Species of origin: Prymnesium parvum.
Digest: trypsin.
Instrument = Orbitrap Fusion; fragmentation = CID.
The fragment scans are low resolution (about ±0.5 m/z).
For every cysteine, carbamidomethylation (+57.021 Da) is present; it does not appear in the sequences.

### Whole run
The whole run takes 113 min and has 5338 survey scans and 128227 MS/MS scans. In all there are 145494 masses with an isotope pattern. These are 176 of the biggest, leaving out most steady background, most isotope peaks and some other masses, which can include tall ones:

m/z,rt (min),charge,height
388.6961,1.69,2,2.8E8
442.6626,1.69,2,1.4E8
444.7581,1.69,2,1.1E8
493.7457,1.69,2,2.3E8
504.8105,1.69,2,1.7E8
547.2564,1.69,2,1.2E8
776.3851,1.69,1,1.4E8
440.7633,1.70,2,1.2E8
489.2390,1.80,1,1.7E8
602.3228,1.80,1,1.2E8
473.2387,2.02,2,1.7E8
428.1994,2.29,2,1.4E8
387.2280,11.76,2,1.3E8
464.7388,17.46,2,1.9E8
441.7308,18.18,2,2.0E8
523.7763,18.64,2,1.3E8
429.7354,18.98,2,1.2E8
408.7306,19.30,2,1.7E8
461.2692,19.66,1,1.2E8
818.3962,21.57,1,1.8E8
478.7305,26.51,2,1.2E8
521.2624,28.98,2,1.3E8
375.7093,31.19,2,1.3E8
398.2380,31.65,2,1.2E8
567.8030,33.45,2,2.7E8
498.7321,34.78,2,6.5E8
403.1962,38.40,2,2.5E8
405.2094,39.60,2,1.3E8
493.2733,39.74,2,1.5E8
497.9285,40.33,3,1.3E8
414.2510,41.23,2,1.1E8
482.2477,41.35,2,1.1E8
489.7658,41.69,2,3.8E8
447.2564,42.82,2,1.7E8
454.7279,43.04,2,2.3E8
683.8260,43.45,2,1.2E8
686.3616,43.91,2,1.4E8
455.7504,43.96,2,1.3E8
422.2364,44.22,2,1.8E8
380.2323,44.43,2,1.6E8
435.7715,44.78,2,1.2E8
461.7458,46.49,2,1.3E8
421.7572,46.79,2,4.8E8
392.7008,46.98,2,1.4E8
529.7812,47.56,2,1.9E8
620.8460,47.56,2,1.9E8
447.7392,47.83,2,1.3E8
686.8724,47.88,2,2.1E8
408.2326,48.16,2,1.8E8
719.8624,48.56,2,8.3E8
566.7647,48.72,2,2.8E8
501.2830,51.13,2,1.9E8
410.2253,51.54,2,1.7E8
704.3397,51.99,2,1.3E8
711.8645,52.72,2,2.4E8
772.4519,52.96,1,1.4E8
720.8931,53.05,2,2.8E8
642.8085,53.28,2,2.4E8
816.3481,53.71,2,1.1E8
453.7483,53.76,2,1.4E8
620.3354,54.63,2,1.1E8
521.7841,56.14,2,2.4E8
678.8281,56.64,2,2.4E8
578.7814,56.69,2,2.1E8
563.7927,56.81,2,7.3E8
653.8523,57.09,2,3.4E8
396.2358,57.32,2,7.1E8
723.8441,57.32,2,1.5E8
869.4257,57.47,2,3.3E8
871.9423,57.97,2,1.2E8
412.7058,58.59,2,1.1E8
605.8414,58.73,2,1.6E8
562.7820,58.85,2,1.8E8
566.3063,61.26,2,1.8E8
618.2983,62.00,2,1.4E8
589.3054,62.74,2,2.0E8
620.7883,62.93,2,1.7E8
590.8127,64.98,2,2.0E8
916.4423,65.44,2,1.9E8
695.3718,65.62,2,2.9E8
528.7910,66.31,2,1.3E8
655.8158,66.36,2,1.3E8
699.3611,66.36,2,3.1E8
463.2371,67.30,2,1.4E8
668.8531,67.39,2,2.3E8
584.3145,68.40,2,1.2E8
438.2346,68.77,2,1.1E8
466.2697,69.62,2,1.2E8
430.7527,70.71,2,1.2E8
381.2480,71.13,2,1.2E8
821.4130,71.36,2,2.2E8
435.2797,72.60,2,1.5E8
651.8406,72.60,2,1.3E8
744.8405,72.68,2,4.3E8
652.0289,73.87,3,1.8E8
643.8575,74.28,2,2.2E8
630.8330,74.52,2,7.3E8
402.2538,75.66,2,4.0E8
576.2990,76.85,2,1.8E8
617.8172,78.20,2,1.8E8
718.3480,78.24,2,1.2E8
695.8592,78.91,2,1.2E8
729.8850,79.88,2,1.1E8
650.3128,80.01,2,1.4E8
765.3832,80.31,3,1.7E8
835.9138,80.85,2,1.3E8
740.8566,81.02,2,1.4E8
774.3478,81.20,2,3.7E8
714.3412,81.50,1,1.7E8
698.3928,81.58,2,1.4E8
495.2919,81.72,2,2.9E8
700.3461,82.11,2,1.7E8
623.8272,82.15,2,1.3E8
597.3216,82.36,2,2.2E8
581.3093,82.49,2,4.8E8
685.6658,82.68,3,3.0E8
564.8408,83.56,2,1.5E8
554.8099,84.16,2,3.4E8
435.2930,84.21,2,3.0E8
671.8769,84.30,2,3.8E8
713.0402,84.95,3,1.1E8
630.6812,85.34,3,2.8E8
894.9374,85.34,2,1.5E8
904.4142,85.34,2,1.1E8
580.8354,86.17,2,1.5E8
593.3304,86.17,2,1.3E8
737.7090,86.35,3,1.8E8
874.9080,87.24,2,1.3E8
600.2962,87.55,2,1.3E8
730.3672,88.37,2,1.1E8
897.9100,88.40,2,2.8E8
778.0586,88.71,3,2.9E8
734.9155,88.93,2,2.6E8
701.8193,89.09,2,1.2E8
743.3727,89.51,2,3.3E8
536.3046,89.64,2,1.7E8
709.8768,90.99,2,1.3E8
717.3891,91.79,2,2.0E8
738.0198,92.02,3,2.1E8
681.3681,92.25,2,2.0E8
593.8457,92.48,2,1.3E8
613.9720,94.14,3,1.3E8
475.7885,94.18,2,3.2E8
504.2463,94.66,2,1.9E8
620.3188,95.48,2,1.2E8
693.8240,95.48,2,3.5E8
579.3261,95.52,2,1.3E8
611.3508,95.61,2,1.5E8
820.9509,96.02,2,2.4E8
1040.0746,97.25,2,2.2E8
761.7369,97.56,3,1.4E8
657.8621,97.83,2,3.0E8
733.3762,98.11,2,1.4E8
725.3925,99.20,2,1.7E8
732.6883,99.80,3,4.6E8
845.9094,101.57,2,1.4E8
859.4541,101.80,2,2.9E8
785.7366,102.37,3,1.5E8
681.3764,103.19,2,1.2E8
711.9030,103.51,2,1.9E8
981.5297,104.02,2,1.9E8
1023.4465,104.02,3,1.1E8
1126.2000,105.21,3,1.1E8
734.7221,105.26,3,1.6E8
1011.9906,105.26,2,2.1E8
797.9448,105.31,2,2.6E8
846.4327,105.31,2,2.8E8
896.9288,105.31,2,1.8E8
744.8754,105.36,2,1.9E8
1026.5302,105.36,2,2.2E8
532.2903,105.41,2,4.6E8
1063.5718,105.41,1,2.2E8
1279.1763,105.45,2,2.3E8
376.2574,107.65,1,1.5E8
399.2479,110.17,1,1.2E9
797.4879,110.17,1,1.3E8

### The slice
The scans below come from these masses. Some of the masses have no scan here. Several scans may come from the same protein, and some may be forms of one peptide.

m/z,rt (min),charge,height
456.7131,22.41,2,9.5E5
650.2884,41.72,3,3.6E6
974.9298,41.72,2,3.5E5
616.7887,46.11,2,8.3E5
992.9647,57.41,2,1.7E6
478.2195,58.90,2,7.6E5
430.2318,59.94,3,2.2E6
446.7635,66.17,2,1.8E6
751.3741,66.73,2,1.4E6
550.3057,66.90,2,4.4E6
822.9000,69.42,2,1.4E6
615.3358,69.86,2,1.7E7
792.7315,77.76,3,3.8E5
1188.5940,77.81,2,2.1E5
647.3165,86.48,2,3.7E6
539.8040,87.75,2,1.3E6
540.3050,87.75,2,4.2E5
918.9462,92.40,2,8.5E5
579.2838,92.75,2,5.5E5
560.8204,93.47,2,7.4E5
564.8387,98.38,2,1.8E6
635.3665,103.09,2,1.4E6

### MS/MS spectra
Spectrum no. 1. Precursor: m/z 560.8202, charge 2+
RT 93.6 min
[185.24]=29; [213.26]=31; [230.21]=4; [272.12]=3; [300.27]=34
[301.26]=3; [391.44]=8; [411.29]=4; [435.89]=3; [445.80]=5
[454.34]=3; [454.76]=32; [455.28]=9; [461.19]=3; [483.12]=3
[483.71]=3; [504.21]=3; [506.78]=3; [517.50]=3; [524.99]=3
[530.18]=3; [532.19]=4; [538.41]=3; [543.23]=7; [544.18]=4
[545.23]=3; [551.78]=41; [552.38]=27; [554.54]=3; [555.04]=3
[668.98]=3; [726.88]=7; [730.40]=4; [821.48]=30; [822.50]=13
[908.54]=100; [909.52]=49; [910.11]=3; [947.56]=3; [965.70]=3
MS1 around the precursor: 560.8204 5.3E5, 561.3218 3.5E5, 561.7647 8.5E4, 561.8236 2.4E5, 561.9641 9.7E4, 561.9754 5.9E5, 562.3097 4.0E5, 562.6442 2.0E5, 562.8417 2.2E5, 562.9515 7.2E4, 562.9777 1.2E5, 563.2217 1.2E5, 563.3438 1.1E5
Putative peptide: VISPVSFPFK
Posterior probability: 90%
Protein: Very-long-chain (3R)-3-hydroxyacyl-CoA dehydratase (AB1Y20_012072, A0AB34INQ1)
Peak annotations:
- 391.44: y3
- 538.41: y4
- 821.48: y7
- 411.29: y7++
- 908.54: y8
- 454.76: y8++
- 213.26: b2
- 300.27: b3
- 730.40: b7
- 185.24: a2
- 551.78: precursor-H2O++
- 822.50: y7 iso1
- 909.52: y8 iso1

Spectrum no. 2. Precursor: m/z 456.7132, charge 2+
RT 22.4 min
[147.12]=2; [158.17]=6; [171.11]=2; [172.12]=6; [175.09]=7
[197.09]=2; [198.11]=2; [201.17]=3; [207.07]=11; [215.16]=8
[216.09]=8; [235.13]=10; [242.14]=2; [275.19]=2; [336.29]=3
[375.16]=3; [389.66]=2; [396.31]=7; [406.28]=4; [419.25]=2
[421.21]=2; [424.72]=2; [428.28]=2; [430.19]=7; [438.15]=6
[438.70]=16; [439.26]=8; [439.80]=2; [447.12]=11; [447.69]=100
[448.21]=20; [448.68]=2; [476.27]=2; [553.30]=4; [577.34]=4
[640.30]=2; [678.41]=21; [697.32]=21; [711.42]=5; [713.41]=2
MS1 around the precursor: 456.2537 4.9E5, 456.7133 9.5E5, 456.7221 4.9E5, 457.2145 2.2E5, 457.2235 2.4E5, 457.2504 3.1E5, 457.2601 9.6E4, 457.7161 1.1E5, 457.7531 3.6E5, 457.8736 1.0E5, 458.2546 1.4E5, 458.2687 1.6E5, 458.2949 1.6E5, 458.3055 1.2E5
Putative peptide: TNGSFMQK
Posterior probability: 99%
Protein: PX domain-containing protein (AB1Y20_005822, A0AB34J425)
Peak annotations:
- 147.12: y1
- 275.19: y2
- 553.30: y4
- 640.30: y5
- 697.32: y6
- 216.09: b2
- 447.69: precursor-H2O++

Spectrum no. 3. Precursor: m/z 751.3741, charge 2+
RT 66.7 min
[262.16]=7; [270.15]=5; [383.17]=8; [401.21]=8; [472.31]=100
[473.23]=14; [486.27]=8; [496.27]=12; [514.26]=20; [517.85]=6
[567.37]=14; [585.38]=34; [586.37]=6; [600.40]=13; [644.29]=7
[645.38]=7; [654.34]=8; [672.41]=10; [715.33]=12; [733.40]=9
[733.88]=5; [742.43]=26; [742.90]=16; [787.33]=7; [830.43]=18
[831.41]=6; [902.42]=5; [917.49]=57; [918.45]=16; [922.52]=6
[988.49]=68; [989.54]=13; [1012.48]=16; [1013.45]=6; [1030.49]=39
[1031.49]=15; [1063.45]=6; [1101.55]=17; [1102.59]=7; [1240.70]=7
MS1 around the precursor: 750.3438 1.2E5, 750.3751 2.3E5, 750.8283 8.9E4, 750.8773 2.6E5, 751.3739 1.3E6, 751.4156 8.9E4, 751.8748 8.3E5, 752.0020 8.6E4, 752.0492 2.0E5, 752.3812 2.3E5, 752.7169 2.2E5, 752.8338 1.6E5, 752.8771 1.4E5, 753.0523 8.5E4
Putative peptide: GETLLASDDQPLSR
Posterior probability: 99%
Protein: Uncharacterized protein (AB1Y20_015346, A0AB34JZV4)
Peak annotations:
- 262.16: y2
- 472.31: y4
- 600.40: y5
- 715.33: y6
- 830.43: y7
- 917.49: y8
- 988.49: y9
- 1101.55: y10
- 401.21: b4
- 514.26: b5
- 585.38: b6
- 672.41: b7
- 787.33: b8
- 902.42: b9
- 1030.49: b10
- 1240.70: b12
- 270.15: b3-H2O
- 383.17: b4-H2O
- 496.27: b5-H2O
- 567.37: b6-H2O
- 654.34: b7-H2O
- 1012.48: b10-H2O
- 486.27: a5
- 644.29: a7
- 742.43: precursor-H2O++
- 473.23: y4 iso1
- 586.37: b6 iso1
- 831.41: y7 iso1
- 918.45: y8 iso1
- 989.54: y9 iso1
- 1031.49: b10 iso1
- 1102.59: y10 iso1

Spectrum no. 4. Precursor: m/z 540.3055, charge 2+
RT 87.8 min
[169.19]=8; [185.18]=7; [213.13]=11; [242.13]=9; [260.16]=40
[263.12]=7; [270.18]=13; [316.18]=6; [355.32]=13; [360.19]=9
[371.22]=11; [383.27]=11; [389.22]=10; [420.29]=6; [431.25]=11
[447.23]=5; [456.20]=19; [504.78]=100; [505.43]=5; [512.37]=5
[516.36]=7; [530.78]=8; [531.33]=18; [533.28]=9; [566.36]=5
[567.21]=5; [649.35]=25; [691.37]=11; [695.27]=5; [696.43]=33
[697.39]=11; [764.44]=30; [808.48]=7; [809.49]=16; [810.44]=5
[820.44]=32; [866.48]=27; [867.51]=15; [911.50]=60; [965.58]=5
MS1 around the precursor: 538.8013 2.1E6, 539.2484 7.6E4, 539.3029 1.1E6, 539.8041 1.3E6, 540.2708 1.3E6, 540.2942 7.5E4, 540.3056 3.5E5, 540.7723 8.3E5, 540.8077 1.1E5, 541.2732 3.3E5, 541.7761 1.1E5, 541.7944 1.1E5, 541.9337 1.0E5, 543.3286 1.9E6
Putative peptide: LVGLYLMNR as its M+1 isotope
Posterior probability: 99%
Protein: Uncharacterized protein (AB1Y20_015346, A0AB34JZV4)
Peak annotations:
- 420.29: y3
- 533.28: y4
- 696.43: y5
- 809.49: y6
- 866.48: y7
- 965.58: y8
- 213.13: b2
- 270.18: b3
- 383.27: b4
- 516.36: y4-NH3
- 185.18: a2
- 242.13: a3
- 530.78: precursor-H2O++
- 697.39: y5 iso1
- 810.44: y6 iso1
- 867.51: y7 iso1

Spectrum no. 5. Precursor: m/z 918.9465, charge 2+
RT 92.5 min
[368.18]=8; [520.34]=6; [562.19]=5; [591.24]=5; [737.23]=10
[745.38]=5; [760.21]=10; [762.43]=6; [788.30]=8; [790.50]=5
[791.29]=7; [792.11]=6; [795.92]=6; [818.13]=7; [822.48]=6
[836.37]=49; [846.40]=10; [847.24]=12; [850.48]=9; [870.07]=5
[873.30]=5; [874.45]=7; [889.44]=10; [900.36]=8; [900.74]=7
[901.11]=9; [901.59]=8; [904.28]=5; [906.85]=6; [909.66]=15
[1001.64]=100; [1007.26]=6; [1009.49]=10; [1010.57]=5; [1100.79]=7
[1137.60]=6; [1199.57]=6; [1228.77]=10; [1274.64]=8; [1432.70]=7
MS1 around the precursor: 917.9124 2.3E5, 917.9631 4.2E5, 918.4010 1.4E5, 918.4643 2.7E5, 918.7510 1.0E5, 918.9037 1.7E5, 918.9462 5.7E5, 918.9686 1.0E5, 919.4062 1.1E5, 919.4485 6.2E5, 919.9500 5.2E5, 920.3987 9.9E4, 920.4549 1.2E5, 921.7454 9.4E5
Putative peptide: DQDSYQVPESTLSVLR
Posterior probability: 90%
Protein: PX domain-containing protein (AB1Y20_005822, A0AB34J425)
Peak annotations:
- 1001.64: y9
- 1100.79: y10
- 1228.77: y11
- 737.23: b6
- 836.37: b7
- 591.24: b5-H2O
- 1432.70: b13-H2O
- 909.66: precursor-H2O++

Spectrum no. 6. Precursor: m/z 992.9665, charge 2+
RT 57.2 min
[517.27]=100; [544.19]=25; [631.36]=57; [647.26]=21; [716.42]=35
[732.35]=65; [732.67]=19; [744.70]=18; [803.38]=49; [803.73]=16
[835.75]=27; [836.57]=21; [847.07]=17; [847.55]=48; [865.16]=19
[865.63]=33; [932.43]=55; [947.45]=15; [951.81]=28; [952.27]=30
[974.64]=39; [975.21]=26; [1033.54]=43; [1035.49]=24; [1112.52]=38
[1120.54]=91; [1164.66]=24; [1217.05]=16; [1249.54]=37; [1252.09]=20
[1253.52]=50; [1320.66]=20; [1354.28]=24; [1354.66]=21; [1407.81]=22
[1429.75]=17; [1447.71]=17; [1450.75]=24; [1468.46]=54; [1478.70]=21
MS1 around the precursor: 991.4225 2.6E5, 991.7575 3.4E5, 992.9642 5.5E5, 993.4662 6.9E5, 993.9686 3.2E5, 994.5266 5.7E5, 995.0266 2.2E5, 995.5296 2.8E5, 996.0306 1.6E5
Putative peptide: TYLEASAESTEATNPTTAK
Posterior probability: 99%
Protein: Uncharacterized protein (AB1Y20_006457, A0AB34J0P6)
Peak annotations:
- 517.27: y5
- 631.36: y6
- 732.35: y7
- 803.38: y8
- 932.43: y9
- 1033.54: y10
- 1120.54: y11
- 1249.54: y12
- 1320.66: y13
- 1407.81: y14
- 1478.70: y15
- 952.27: b9
- 1253.52: b12
- 1354.66: b13
- 1468.46: b14
- 647.26: b6-H2O
- 1035.49: b10-H2O

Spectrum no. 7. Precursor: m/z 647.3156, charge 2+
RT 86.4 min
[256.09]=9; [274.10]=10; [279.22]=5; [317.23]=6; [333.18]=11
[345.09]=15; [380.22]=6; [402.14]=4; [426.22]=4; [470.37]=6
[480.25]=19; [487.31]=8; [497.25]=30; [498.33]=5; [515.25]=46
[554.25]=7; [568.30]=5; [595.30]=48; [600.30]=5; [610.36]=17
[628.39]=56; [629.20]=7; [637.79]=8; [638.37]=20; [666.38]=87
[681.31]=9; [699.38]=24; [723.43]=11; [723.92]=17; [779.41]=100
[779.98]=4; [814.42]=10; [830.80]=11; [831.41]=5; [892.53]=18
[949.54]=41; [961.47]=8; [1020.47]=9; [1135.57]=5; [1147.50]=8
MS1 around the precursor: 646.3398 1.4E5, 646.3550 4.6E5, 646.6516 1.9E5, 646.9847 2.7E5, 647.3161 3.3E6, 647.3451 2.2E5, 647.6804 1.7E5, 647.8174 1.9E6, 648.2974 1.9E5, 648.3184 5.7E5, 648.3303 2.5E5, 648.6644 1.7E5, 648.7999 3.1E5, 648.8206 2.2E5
Putative peptide: ASDAGLLADFGEK
Posterior probability: 99%
Protein: Sey1/RHD3-like three-helix bundle domain-containing protein (AB1Y20_020483, A0AB34JUQ3)
Peak annotations:
- 333.18: y3
- 480.25: y4
- 595.30: y5
- 666.38: y6
- 779.41: y7
- 892.53: y8
- 949.54: y9
- 1020.47: y10
- 1135.57: y11
- 568.30: y11++
- 274.10: b3
- 345.09: b4
- 402.14: b5
- 515.25: b6
- 628.39: b7
- 699.38: b8
- 814.42: b9
- 961.47: b10
- 1147.50: b12
- 256.09: b3-H2O
- 497.25: b6-H2O
- 610.36: b7-H2O
- 681.31: b8-H2O
- 317.23: a4
- 487.31: a6
- 600.30: a7
- 638.37: precursor-H2O++
- 498.33: b6-H2O iso1
- 629.20: b7 iso1

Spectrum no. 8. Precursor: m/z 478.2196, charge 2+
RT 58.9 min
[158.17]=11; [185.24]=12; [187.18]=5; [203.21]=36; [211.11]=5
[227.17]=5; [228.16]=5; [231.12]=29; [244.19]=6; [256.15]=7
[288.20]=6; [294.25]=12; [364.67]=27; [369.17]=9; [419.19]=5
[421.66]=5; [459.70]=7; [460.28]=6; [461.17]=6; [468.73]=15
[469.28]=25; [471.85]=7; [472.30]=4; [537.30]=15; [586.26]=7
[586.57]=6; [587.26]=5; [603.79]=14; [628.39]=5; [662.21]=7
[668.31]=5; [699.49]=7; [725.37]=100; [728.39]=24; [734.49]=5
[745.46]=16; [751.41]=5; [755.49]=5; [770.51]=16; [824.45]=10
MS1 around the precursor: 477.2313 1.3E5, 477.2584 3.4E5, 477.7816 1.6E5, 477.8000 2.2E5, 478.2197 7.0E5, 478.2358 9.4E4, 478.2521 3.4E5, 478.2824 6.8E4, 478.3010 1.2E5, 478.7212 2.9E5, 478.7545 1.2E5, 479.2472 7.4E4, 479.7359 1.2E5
Putative peptide: MVGMGADFK
Posterior probability: 99%
Protein: PX domain-containing protein (AB1Y20_005822, A0AB34J425)
Peak annotations:
- 294.25: y2
- 537.30: y5
- 668.31: y6
- 725.37: y7
- 824.45: y8
- 231.12: b2
- 288.20: b3
- 419.19: b4
- 662.21: b7
- 203.21: a2
- 469.28: precursor-H2O++

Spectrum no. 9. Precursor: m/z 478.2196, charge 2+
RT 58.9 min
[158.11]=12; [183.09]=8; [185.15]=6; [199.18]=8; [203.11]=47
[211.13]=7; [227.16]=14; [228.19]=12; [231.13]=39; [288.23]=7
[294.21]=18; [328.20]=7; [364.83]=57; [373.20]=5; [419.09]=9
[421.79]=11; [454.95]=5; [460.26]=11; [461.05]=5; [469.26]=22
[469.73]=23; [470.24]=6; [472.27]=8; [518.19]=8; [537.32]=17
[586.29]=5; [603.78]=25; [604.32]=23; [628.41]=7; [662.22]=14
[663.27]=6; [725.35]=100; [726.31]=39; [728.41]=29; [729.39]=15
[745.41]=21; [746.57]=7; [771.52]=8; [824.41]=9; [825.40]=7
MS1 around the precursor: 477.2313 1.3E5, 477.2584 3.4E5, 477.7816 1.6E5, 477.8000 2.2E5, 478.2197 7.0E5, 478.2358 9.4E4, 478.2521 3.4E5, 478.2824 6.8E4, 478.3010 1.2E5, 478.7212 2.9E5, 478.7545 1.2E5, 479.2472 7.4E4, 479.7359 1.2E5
The same precursor as scan 8 and at about the same time. Shared peaks include scan 8's b2, b3, b4, b7, y2, y5, y7 and y8.
Putative peptide: MVGMGADFK
Posterior probability: 99%
Protein: PX domain-containing protein (AB1Y20_005822, A0AB34J425)
Peak annotations:
- 294.21: y2
- 537.32: y5
- 725.35: y7
- 824.41: y8
- 231.13: b2
- 288.23: b3
- 419.09: b4
- 662.22: b7
- 203.11: a2
- 469.26: precursor-H2O++
- 663.27: b7 iso1
- 726.31: y7 iso1

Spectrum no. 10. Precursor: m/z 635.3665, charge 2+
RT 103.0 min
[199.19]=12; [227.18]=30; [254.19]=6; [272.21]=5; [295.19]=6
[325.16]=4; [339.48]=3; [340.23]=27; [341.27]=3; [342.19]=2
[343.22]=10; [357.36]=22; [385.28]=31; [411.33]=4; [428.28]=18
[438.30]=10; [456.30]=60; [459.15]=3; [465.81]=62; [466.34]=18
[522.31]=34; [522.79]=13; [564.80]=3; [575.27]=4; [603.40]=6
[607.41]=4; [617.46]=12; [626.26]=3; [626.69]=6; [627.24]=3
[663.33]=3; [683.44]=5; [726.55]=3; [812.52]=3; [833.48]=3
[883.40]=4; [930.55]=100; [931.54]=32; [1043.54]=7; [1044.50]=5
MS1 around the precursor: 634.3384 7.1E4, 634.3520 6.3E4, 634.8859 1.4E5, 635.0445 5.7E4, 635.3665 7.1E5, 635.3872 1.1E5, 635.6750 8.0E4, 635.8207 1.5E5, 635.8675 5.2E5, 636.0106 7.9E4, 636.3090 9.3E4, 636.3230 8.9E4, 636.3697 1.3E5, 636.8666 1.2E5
Putative peptide: LLLPGLNTSWR
Posterior probability: 90%
Protein: PX domain-containing protein (AB1Y20_005822, A0AB34J425)
Peak annotations:
- 663.33: y5
- 833.48: y7
- 930.55: y8
- 465.81: y8++
- 1043.54: y9
- 522.31: y9++
- 227.18: b2
- 340.23: b3
- 607.41: b6
- 343.22: y2-H2O
- 199.19: a2
- 626.26: precursor-H2O++
- 931.54: y8 iso1
- 1044.50: y9 iso1

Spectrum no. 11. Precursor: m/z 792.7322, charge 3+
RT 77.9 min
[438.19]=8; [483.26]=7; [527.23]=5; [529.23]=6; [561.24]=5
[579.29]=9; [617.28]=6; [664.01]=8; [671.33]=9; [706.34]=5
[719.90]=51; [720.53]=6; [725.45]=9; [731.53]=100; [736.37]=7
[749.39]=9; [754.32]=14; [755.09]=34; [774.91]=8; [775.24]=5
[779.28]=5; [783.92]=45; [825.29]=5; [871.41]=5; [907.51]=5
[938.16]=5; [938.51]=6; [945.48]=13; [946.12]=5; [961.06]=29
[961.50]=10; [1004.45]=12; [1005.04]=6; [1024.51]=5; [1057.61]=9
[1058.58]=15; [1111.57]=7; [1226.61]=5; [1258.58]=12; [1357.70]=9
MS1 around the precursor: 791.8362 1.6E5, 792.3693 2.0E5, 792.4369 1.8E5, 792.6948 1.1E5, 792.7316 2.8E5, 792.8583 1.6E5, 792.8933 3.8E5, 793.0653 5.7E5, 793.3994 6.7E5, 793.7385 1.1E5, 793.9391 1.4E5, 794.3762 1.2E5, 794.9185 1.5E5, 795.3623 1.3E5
Putative peptide: [Acetyl]-AAPSSPQEQPPLHGATASGLYVR
Posterior probability: 90%
Protein: PX domain-containing protein (AB1Y20_005822, A0AB34J425)
Peak annotations:
- 671.33: y13++
- 719.90: y14++
- 783.92: y15++
- 961.06: y18++
- 1004.45: y19++
- 731.53: y21+++
- 755.09: y22+++
- 938.51: b9
- 1226.61: y12-H2O
- 774.91: y15-H2O++
- 438.19: b5-H2O
- 749.39: y22-H2O+++ or y22-NH3+++

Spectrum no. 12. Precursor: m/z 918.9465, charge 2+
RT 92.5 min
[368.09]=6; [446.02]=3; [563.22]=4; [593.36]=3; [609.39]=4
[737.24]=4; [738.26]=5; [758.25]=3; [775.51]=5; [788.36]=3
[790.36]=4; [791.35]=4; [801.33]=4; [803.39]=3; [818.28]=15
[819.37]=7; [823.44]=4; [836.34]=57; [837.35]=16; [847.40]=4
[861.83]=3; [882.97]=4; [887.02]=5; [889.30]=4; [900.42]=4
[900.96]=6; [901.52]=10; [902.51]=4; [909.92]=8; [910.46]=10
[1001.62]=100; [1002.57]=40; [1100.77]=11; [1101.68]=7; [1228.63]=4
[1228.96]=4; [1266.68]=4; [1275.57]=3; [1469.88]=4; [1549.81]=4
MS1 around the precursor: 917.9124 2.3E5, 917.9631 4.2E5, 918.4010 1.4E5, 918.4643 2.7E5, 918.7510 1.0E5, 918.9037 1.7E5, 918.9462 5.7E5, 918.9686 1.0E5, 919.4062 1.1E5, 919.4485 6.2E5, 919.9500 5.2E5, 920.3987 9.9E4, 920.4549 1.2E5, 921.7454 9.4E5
The same precursor as scan 5 and at about the same time. The peaks in common include that scan's b6, b7, y9, y10 and y11.
Putative peptide: DQDSYQVPESTLSVLR
Posterior probability: 90%
Protein: PX domain-containing protein (AB1Y20_005822, A0AB34J425)
Peak annotations:
- 775.51: y7
- 1001.62: y9
- 1100.77: y10
- 1228.63: y11
- 446.02: b4
- 609.39: b5
- 737.24: b6
- 836.34: b7
- 1549.81: b14
- 818.28: b7-H2O
- 909.92: precursor-H2O++
- 837.35: b7 iso1
- 1002.57: y9 iso1
- 1101.68: y10 iso1

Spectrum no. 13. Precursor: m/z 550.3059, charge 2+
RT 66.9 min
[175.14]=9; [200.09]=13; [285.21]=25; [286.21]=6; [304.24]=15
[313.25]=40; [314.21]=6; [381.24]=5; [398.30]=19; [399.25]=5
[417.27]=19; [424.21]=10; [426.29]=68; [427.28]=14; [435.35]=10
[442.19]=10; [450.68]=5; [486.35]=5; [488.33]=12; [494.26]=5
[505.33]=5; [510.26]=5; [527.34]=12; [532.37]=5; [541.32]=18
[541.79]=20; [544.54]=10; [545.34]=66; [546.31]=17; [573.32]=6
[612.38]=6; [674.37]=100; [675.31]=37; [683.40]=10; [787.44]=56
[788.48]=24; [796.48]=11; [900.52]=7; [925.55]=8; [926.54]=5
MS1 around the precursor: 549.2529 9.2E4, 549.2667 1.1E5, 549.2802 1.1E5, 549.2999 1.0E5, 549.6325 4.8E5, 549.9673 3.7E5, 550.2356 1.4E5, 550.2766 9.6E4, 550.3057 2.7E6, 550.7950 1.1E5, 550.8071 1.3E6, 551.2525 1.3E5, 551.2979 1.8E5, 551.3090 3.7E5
Putative peptide: AGALIEGALER
Posterior probability: 99%
Protein: Sey1/RHD3-like three-helix bundle domain-containing protein (AB1Y20_020483, A0AB34JUQ3)
Peak annotations:
- 175.14: y1
- 304.24: y2
- 417.27: y3
- 488.33: y4
- 545.34: y5
- 674.37: y6
- 787.44: y7
- 900.52: y8
- 450.68: y8++
- 486.35: y9++
- 200.09: b3
- 313.25: b4
- 426.29: b5
- 612.38: b7
- 683.40: b8
- 796.48: b9
- 925.55: b10
- 285.21: a4
- 398.30: a5
- 527.34: y5-H2O or a6
- 541.32: precursor-H2O++
- 427.28: b5 iso1
- 546.31: y5 iso1
- 675.31: y6 iso1
- 788.48: y7 iso1
- 926.54: b10 iso1

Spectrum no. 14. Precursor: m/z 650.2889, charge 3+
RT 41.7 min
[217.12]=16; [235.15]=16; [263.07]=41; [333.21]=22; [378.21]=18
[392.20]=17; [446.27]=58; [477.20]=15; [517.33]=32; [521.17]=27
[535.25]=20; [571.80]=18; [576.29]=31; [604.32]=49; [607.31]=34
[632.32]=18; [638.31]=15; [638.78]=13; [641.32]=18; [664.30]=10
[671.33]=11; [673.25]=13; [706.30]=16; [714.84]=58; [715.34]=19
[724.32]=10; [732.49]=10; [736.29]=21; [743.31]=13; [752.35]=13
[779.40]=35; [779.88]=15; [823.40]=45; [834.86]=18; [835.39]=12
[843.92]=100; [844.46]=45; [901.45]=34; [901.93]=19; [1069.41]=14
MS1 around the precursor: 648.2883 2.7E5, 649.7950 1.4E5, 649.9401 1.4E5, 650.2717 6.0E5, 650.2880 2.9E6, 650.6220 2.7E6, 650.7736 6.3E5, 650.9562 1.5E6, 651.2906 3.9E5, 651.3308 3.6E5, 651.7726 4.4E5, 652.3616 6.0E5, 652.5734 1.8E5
Putative peptide: FDEESQAHEGSQSALSAR
Posterior probability: 99%
Protein: Sey1/RHD3-like three-helix bundle domain-containing protein (AB1Y20_020483, A0AB34JUQ3)
Peak annotations:
- 333.21: y3
- 446.27: y4
- 517.33: y5
- 604.32: y6
- 732.49: y7
- 571.80: y11++
- 607.31: y12++
- 671.33: y13++
- 714.84: y14++
- 477.20: y14+++
- 779.40: y15++
- 843.92: y16++
- 901.45: y17++
- 263.07: b2
- 392.20: b3
- 521.17: b4
- 736.29: b6
- 673.25: b12++
- 752.35: b14++
- 834.86: y16-H2O++
- 664.30: b12-H2O++
- 743.31: b14-H2O++
- 235.15: a2

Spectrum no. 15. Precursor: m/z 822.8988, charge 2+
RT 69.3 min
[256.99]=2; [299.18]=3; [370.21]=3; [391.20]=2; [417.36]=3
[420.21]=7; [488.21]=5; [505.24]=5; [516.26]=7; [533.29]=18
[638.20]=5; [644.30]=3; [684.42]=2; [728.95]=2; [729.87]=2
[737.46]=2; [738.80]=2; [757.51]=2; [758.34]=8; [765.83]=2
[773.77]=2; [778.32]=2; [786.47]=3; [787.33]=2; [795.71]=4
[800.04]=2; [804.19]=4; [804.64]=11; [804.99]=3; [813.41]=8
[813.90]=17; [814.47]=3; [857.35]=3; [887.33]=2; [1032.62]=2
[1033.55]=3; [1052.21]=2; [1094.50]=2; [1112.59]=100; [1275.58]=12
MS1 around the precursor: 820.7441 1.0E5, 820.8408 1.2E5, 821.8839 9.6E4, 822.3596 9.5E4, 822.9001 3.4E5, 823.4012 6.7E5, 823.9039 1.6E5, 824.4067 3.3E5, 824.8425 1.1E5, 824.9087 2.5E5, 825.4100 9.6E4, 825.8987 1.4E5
Putative peptide: INAAYPGTVYYEQR
Posterior probability: 90%
Protein: PX domain-containing protein (AB1Y20_005822, A0AB34J425)
Peak annotations:
- 758.34: y5
- 857.35: y6
- 1112.59: y9
- 1275.58: y10
- 299.18: b3
- 370.21: b4
- 533.29: b5
- 887.33: b9
- 1094.50: y9-H2O
- 516.26: b5-NH3
- 1033.55: b10-NH3
- 505.24: a5
- 813.90: precursor-H2O++

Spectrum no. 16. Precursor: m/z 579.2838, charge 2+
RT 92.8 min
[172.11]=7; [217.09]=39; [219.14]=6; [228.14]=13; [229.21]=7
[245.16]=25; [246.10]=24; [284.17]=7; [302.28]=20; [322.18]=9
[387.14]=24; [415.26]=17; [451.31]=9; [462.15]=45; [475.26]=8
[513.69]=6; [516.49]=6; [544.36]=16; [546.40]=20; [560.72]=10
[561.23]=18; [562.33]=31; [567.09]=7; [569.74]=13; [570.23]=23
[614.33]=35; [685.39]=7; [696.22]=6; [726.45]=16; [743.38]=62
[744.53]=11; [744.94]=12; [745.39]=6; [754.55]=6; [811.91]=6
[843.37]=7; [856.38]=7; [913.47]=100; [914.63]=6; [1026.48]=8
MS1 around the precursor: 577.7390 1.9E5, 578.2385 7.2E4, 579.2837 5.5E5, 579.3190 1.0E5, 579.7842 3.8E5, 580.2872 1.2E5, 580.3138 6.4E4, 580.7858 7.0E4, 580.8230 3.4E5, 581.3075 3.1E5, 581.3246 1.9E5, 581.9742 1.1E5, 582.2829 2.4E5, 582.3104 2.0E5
Putative peptide: MLGLEYEFR
Posterior probability: 99%
Protein: PX domain-containing protein (AB1Y20_005822, A0AB34J425)
Peak annotations:
- 322.18: y2
- 451.31: y3
- 614.33: y4
- 743.38: y5
- 856.38: y6
- 913.47: y7
- 1026.48: y8
- 513.69: y8++
- 245.16: b2
- 302.28: b3
- 415.26: b4
- 544.36: b5
- 228.14: b2-NH3
- 284.17: b3-H2O
- 217.09: a2
- 570.23: precursor-H2O++
- 744.53: y5 iso1
- 914.63: y7 iso1

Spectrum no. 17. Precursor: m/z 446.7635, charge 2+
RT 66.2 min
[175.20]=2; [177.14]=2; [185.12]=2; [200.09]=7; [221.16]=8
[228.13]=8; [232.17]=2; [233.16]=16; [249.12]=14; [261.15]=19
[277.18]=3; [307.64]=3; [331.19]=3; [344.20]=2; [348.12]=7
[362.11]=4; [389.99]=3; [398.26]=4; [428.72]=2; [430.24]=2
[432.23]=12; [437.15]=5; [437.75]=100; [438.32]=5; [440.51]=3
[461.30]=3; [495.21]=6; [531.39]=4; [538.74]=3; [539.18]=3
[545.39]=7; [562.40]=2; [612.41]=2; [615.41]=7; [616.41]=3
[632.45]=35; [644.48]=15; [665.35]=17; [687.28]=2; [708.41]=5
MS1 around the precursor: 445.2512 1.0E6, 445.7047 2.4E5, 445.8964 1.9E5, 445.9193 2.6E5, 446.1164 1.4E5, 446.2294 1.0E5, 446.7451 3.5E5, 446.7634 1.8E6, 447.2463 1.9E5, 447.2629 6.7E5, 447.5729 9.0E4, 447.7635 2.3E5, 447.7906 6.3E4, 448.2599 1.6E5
Putative peptide: LFTVTVGR
Posterior probability: 99%
Protein: PX domain-containing protein (AB1Y20_005822, A0AB34J425)
Peak annotations:
- 175.20: y1
- 232.17: y2
- 331.19: y3
- 432.23: y4
- 531.39: y5
- 632.45: y6
- 261.15: b2
- 362.11: b3
- 461.30: b4
- 562.40: b5
- 615.41: y6-NH3
- 344.20: b3-H2O
- 233.16: a2
- 437.75: precursor-H2O++
- 616.41: y6-NH3 iso1

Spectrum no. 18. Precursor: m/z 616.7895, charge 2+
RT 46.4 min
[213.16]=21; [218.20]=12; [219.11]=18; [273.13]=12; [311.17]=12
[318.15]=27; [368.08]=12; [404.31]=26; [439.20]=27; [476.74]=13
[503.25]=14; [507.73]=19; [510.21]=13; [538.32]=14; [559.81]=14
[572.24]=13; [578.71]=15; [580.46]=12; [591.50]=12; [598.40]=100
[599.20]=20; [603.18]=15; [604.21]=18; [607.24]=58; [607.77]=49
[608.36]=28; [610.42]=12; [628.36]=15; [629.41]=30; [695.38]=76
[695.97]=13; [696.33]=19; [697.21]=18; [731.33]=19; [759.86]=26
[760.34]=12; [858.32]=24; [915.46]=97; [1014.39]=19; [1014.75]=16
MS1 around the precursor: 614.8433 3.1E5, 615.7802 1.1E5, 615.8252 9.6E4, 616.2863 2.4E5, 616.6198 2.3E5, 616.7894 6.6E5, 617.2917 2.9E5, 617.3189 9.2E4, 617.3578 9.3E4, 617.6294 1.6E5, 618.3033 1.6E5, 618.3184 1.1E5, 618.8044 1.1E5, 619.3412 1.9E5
Putative peptide: FAVGYSSSTDAK
Posterior probability: 99%
Protein: TIR domain-containing protein (AB1Y20_002841, A0AB34JBJ5)
Peak annotations:
- 218.20: y2
- 695.38: y7
- 858.32: y8
- 915.46: y9
- 1014.39: y10
- 507.73: y10++
- 219.11: b2
- 318.15: b3
- 538.32: b5
- 503.25: y5-H2O
- 510.21: a5
- 607.77: precursor-H2O++

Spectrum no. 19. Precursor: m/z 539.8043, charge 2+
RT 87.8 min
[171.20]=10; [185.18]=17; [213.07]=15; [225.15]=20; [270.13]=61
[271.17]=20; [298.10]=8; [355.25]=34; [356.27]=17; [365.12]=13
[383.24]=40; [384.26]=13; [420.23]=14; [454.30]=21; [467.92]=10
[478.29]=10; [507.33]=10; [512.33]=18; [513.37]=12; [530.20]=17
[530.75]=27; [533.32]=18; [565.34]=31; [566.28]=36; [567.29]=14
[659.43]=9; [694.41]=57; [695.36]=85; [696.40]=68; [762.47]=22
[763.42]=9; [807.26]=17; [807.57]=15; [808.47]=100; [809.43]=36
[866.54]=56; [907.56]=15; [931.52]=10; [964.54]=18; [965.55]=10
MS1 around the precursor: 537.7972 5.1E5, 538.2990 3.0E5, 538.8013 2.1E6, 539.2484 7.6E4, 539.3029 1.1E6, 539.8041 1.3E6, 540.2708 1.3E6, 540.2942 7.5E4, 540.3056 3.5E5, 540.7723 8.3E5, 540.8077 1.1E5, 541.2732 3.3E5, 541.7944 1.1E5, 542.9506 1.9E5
Putative peptide: LVGLYLMNR
Posterior probability: 99%
Protein: Uncharacterized protein (AB1Y20_015346, A0AB34JZV4)
Peak annotations:
- 420.23: y3
- 533.32: y4
- 696.40: y5
- 809.43: y6
- 866.54: y7
- 965.55: y8
- 213.07: b2
- 270.13: b3
- 383.24: b4
- 659.43: b6
- 185.18: a2
- 762.47: a7
- 530.75: precursor-H2O++
- 384.26: b4 iso1

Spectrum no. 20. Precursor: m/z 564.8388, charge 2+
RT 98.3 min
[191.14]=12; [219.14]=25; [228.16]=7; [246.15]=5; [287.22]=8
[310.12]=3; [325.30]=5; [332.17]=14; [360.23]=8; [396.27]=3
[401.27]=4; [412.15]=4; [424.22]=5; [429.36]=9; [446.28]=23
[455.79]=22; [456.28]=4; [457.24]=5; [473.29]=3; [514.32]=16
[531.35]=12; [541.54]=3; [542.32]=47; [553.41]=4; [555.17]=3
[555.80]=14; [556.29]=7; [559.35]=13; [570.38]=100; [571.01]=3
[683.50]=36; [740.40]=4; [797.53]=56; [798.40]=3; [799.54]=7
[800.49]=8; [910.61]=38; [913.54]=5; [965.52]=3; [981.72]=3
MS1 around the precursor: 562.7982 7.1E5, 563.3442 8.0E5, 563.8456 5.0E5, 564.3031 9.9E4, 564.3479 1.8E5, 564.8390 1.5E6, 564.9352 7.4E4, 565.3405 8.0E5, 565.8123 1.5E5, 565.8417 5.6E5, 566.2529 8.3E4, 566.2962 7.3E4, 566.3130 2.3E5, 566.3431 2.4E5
Putative peptide: FALNLPLNVK
Posterior probability: 99%
Protein: PX domain-containing protein (AB1Y20_005822, A0AB34J425)
Peak annotations:
- 246.15: y2
- 360.23: y3
- 473.29: y4
- 570.38: y5
- 683.50: y6
- 797.53: y7
- 910.61: y8
- 455.79: y8++
- 981.72: y9
- 219.14: b2
- 332.17: b3
- 446.28: b4
- 559.35: b5
- 228.16: y2-H2O
- 456.28: y4-NH3
- 553.41: y5-NH3
- 429.36: b4-NH3
- 542.32: b5-NH3
- 965.52: b9-NH3
- 191.14: a2
- 531.35: a5
- 555.80: precursor-H2O++
- 798.40: y7 iso1

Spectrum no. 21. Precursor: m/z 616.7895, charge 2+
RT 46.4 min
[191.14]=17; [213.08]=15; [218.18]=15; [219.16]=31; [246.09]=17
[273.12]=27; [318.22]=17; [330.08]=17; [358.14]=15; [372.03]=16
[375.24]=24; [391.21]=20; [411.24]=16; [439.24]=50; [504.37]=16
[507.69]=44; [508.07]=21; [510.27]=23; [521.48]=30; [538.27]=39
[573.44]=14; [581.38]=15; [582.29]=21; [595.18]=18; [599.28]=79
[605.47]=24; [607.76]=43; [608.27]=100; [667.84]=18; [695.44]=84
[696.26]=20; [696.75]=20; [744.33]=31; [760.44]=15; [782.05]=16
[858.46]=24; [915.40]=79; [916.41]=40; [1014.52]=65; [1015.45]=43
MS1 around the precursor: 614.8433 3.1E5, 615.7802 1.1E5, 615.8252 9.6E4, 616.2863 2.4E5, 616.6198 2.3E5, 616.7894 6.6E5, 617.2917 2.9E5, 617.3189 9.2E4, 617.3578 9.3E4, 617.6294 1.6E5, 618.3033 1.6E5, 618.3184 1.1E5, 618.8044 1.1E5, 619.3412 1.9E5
The same precursor as scan 18 and at about the same time. Shared peaks include scan 18's b3, b5, y2, y7, y8, y9, y10 and y10++.
Putative peptide: FAVGYSSSTDAK
Posterior probability: 99%
Protein: TIR domain-containing protein (AB1Y20_002841, A0AB34JBJ5)
Peak annotations:
- 218.18: y2
- 695.44: y7
- 858.46: y8
- 915.40: y9
- 1014.52: y10
- 507.69: y10++
- 219.16: b2
- 318.22: b3
- 375.24: b4
- 538.27: b5
- 191.14: a2
- 510.27: a5
- 607.76: precursor-H2O++
- 696.26: y7 iso1
- 916.41: y9 iso1

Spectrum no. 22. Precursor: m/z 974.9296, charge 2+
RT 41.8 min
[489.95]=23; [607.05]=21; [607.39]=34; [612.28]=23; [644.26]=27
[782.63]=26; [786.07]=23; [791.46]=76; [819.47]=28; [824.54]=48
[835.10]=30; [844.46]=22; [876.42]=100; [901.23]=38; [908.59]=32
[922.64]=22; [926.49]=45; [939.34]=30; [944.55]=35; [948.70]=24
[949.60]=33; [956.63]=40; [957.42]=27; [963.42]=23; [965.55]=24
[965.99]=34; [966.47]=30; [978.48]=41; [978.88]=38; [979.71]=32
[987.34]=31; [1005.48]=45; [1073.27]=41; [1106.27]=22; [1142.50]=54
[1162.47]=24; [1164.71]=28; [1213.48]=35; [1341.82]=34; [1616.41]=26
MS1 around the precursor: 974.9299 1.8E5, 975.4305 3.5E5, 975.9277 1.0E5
Putative peptide: FDEESQAHEGSQSALSAR
Posterior probability: 90%
Protein: Sey1/RHD3-like three-helix bundle domain-containing protein (AB1Y20_020483, A0AB34JUQ3)
Peak annotations:
- 819.47: y8
- 876.42: y9
- 1005.48: y10
- 1142.50: y11
- 1213.48: y12
- 607.39: y12++
- 1341.82: y13
- 901.23: y17++
- 944.55: b8
- 1073.27: b9
- 1616.41: b15
- 926.49: b8-H2O
- 965.99: precursor-H2O++

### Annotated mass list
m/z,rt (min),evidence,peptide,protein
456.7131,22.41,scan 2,TNGSFMQK,PX domain-containing protein (A0AB34J425)
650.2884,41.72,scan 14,FDEESQAHEGSQSALSAR,Sey1/RHD3-like three-helix bundle domain-containing protein (A0AB34JUQ3)
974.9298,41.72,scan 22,FDEESQAHEGSQSALSAR,Sey1/RHD3-like three-helix bundle domain-containing protein (A0AB34JUQ3)
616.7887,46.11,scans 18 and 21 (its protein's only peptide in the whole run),FAVGYSSSTDAK,TIR domain-containing protein (A0AB34JBJ5) (rests on one peptide)
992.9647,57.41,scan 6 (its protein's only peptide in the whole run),TYLEASAESTEATNPTTAK,Uncharacterized protein (A0AB34J0P6) (rests on one peptide)
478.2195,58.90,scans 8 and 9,MVGMGADFK,PX domain-containing protein (A0AB34J425)
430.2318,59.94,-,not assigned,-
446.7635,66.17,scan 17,LFTVTVGR,PX domain-containing protein (A0AB34J425)
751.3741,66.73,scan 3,GETLLASDDQPLSR,Uncharacterized protein (A0AB34JZV4)
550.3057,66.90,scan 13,AGALIEGALER,Sey1/RHD3-like three-helix bundle domain-containing protein (A0AB34JUQ3)
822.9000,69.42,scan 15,INAAYPGTVYYEQR,PX domain-containing protein (A0AB34J425)
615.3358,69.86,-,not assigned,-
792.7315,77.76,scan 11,[Acetyl]-AAPSSPQEQPPLHGATASGLYVR,PX domain-containing protein (A0AB34J425)
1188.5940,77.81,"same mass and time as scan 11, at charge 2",[Acetyl]-AAPSSPQEQPPLHGATASGLYVR,PX domain-containing protein (A0AB34J425)
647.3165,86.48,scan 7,ASDAGLLADFGEK,Sey1/RHD3-like three-helix bundle domain-containing protein (A0AB34JUQ3)
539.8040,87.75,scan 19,LVGLYLMNR,Uncharacterized protein (A0AB34JZV4)
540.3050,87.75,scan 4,LVGLYLMNR as its M+1 isotope,Uncharacterized protein (A0AB34JZV4)
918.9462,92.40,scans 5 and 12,DQDSYQVPESTLSVLR,PX domain-containing protein (A0AB34J425)
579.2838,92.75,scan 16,MLGLEYEFR,PX domain-containing protein (A0AB34J425)
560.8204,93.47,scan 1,VISPVSFPFK,Very-long-chain (3R)-3-hydroxyacyl-CoA dehydratase (A0AB34INQ1)
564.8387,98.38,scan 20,FALNLPLNVK,PX domain-containing protein (A0AB34J425)
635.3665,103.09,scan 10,LLLPGLNTSWR,PX domain-containing protein (A0AB34J425)

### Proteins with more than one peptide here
- Scans 2, 5, 8, 9, 10, 11, 12, 15, 16, 17 and 20: 9 peptides of PX domain-containing protein (AB1Y20_005822, A0AB34J425). These scans cover residues 2-24, 186-195, 364-372, 499-512, 651-659, 698-713, 763-773, 787-794 and 907-914 of its 992 residues.
- Scans 3, 4 and 19: 2 peptides of Uncharacterized protein (AB1Y20_015346, A0AB34JZV4). These scans cover residues 173-181 and 223-236 of its 299 residues.
- Scans 7, 13, 14 and 22: 3 peptides of Sey1/RHD3-like three-helix bundle domain-containing protein (AB1Y20_020483, A0AB34JUQ3). These scans cover residues 279-320 of its 496 residues.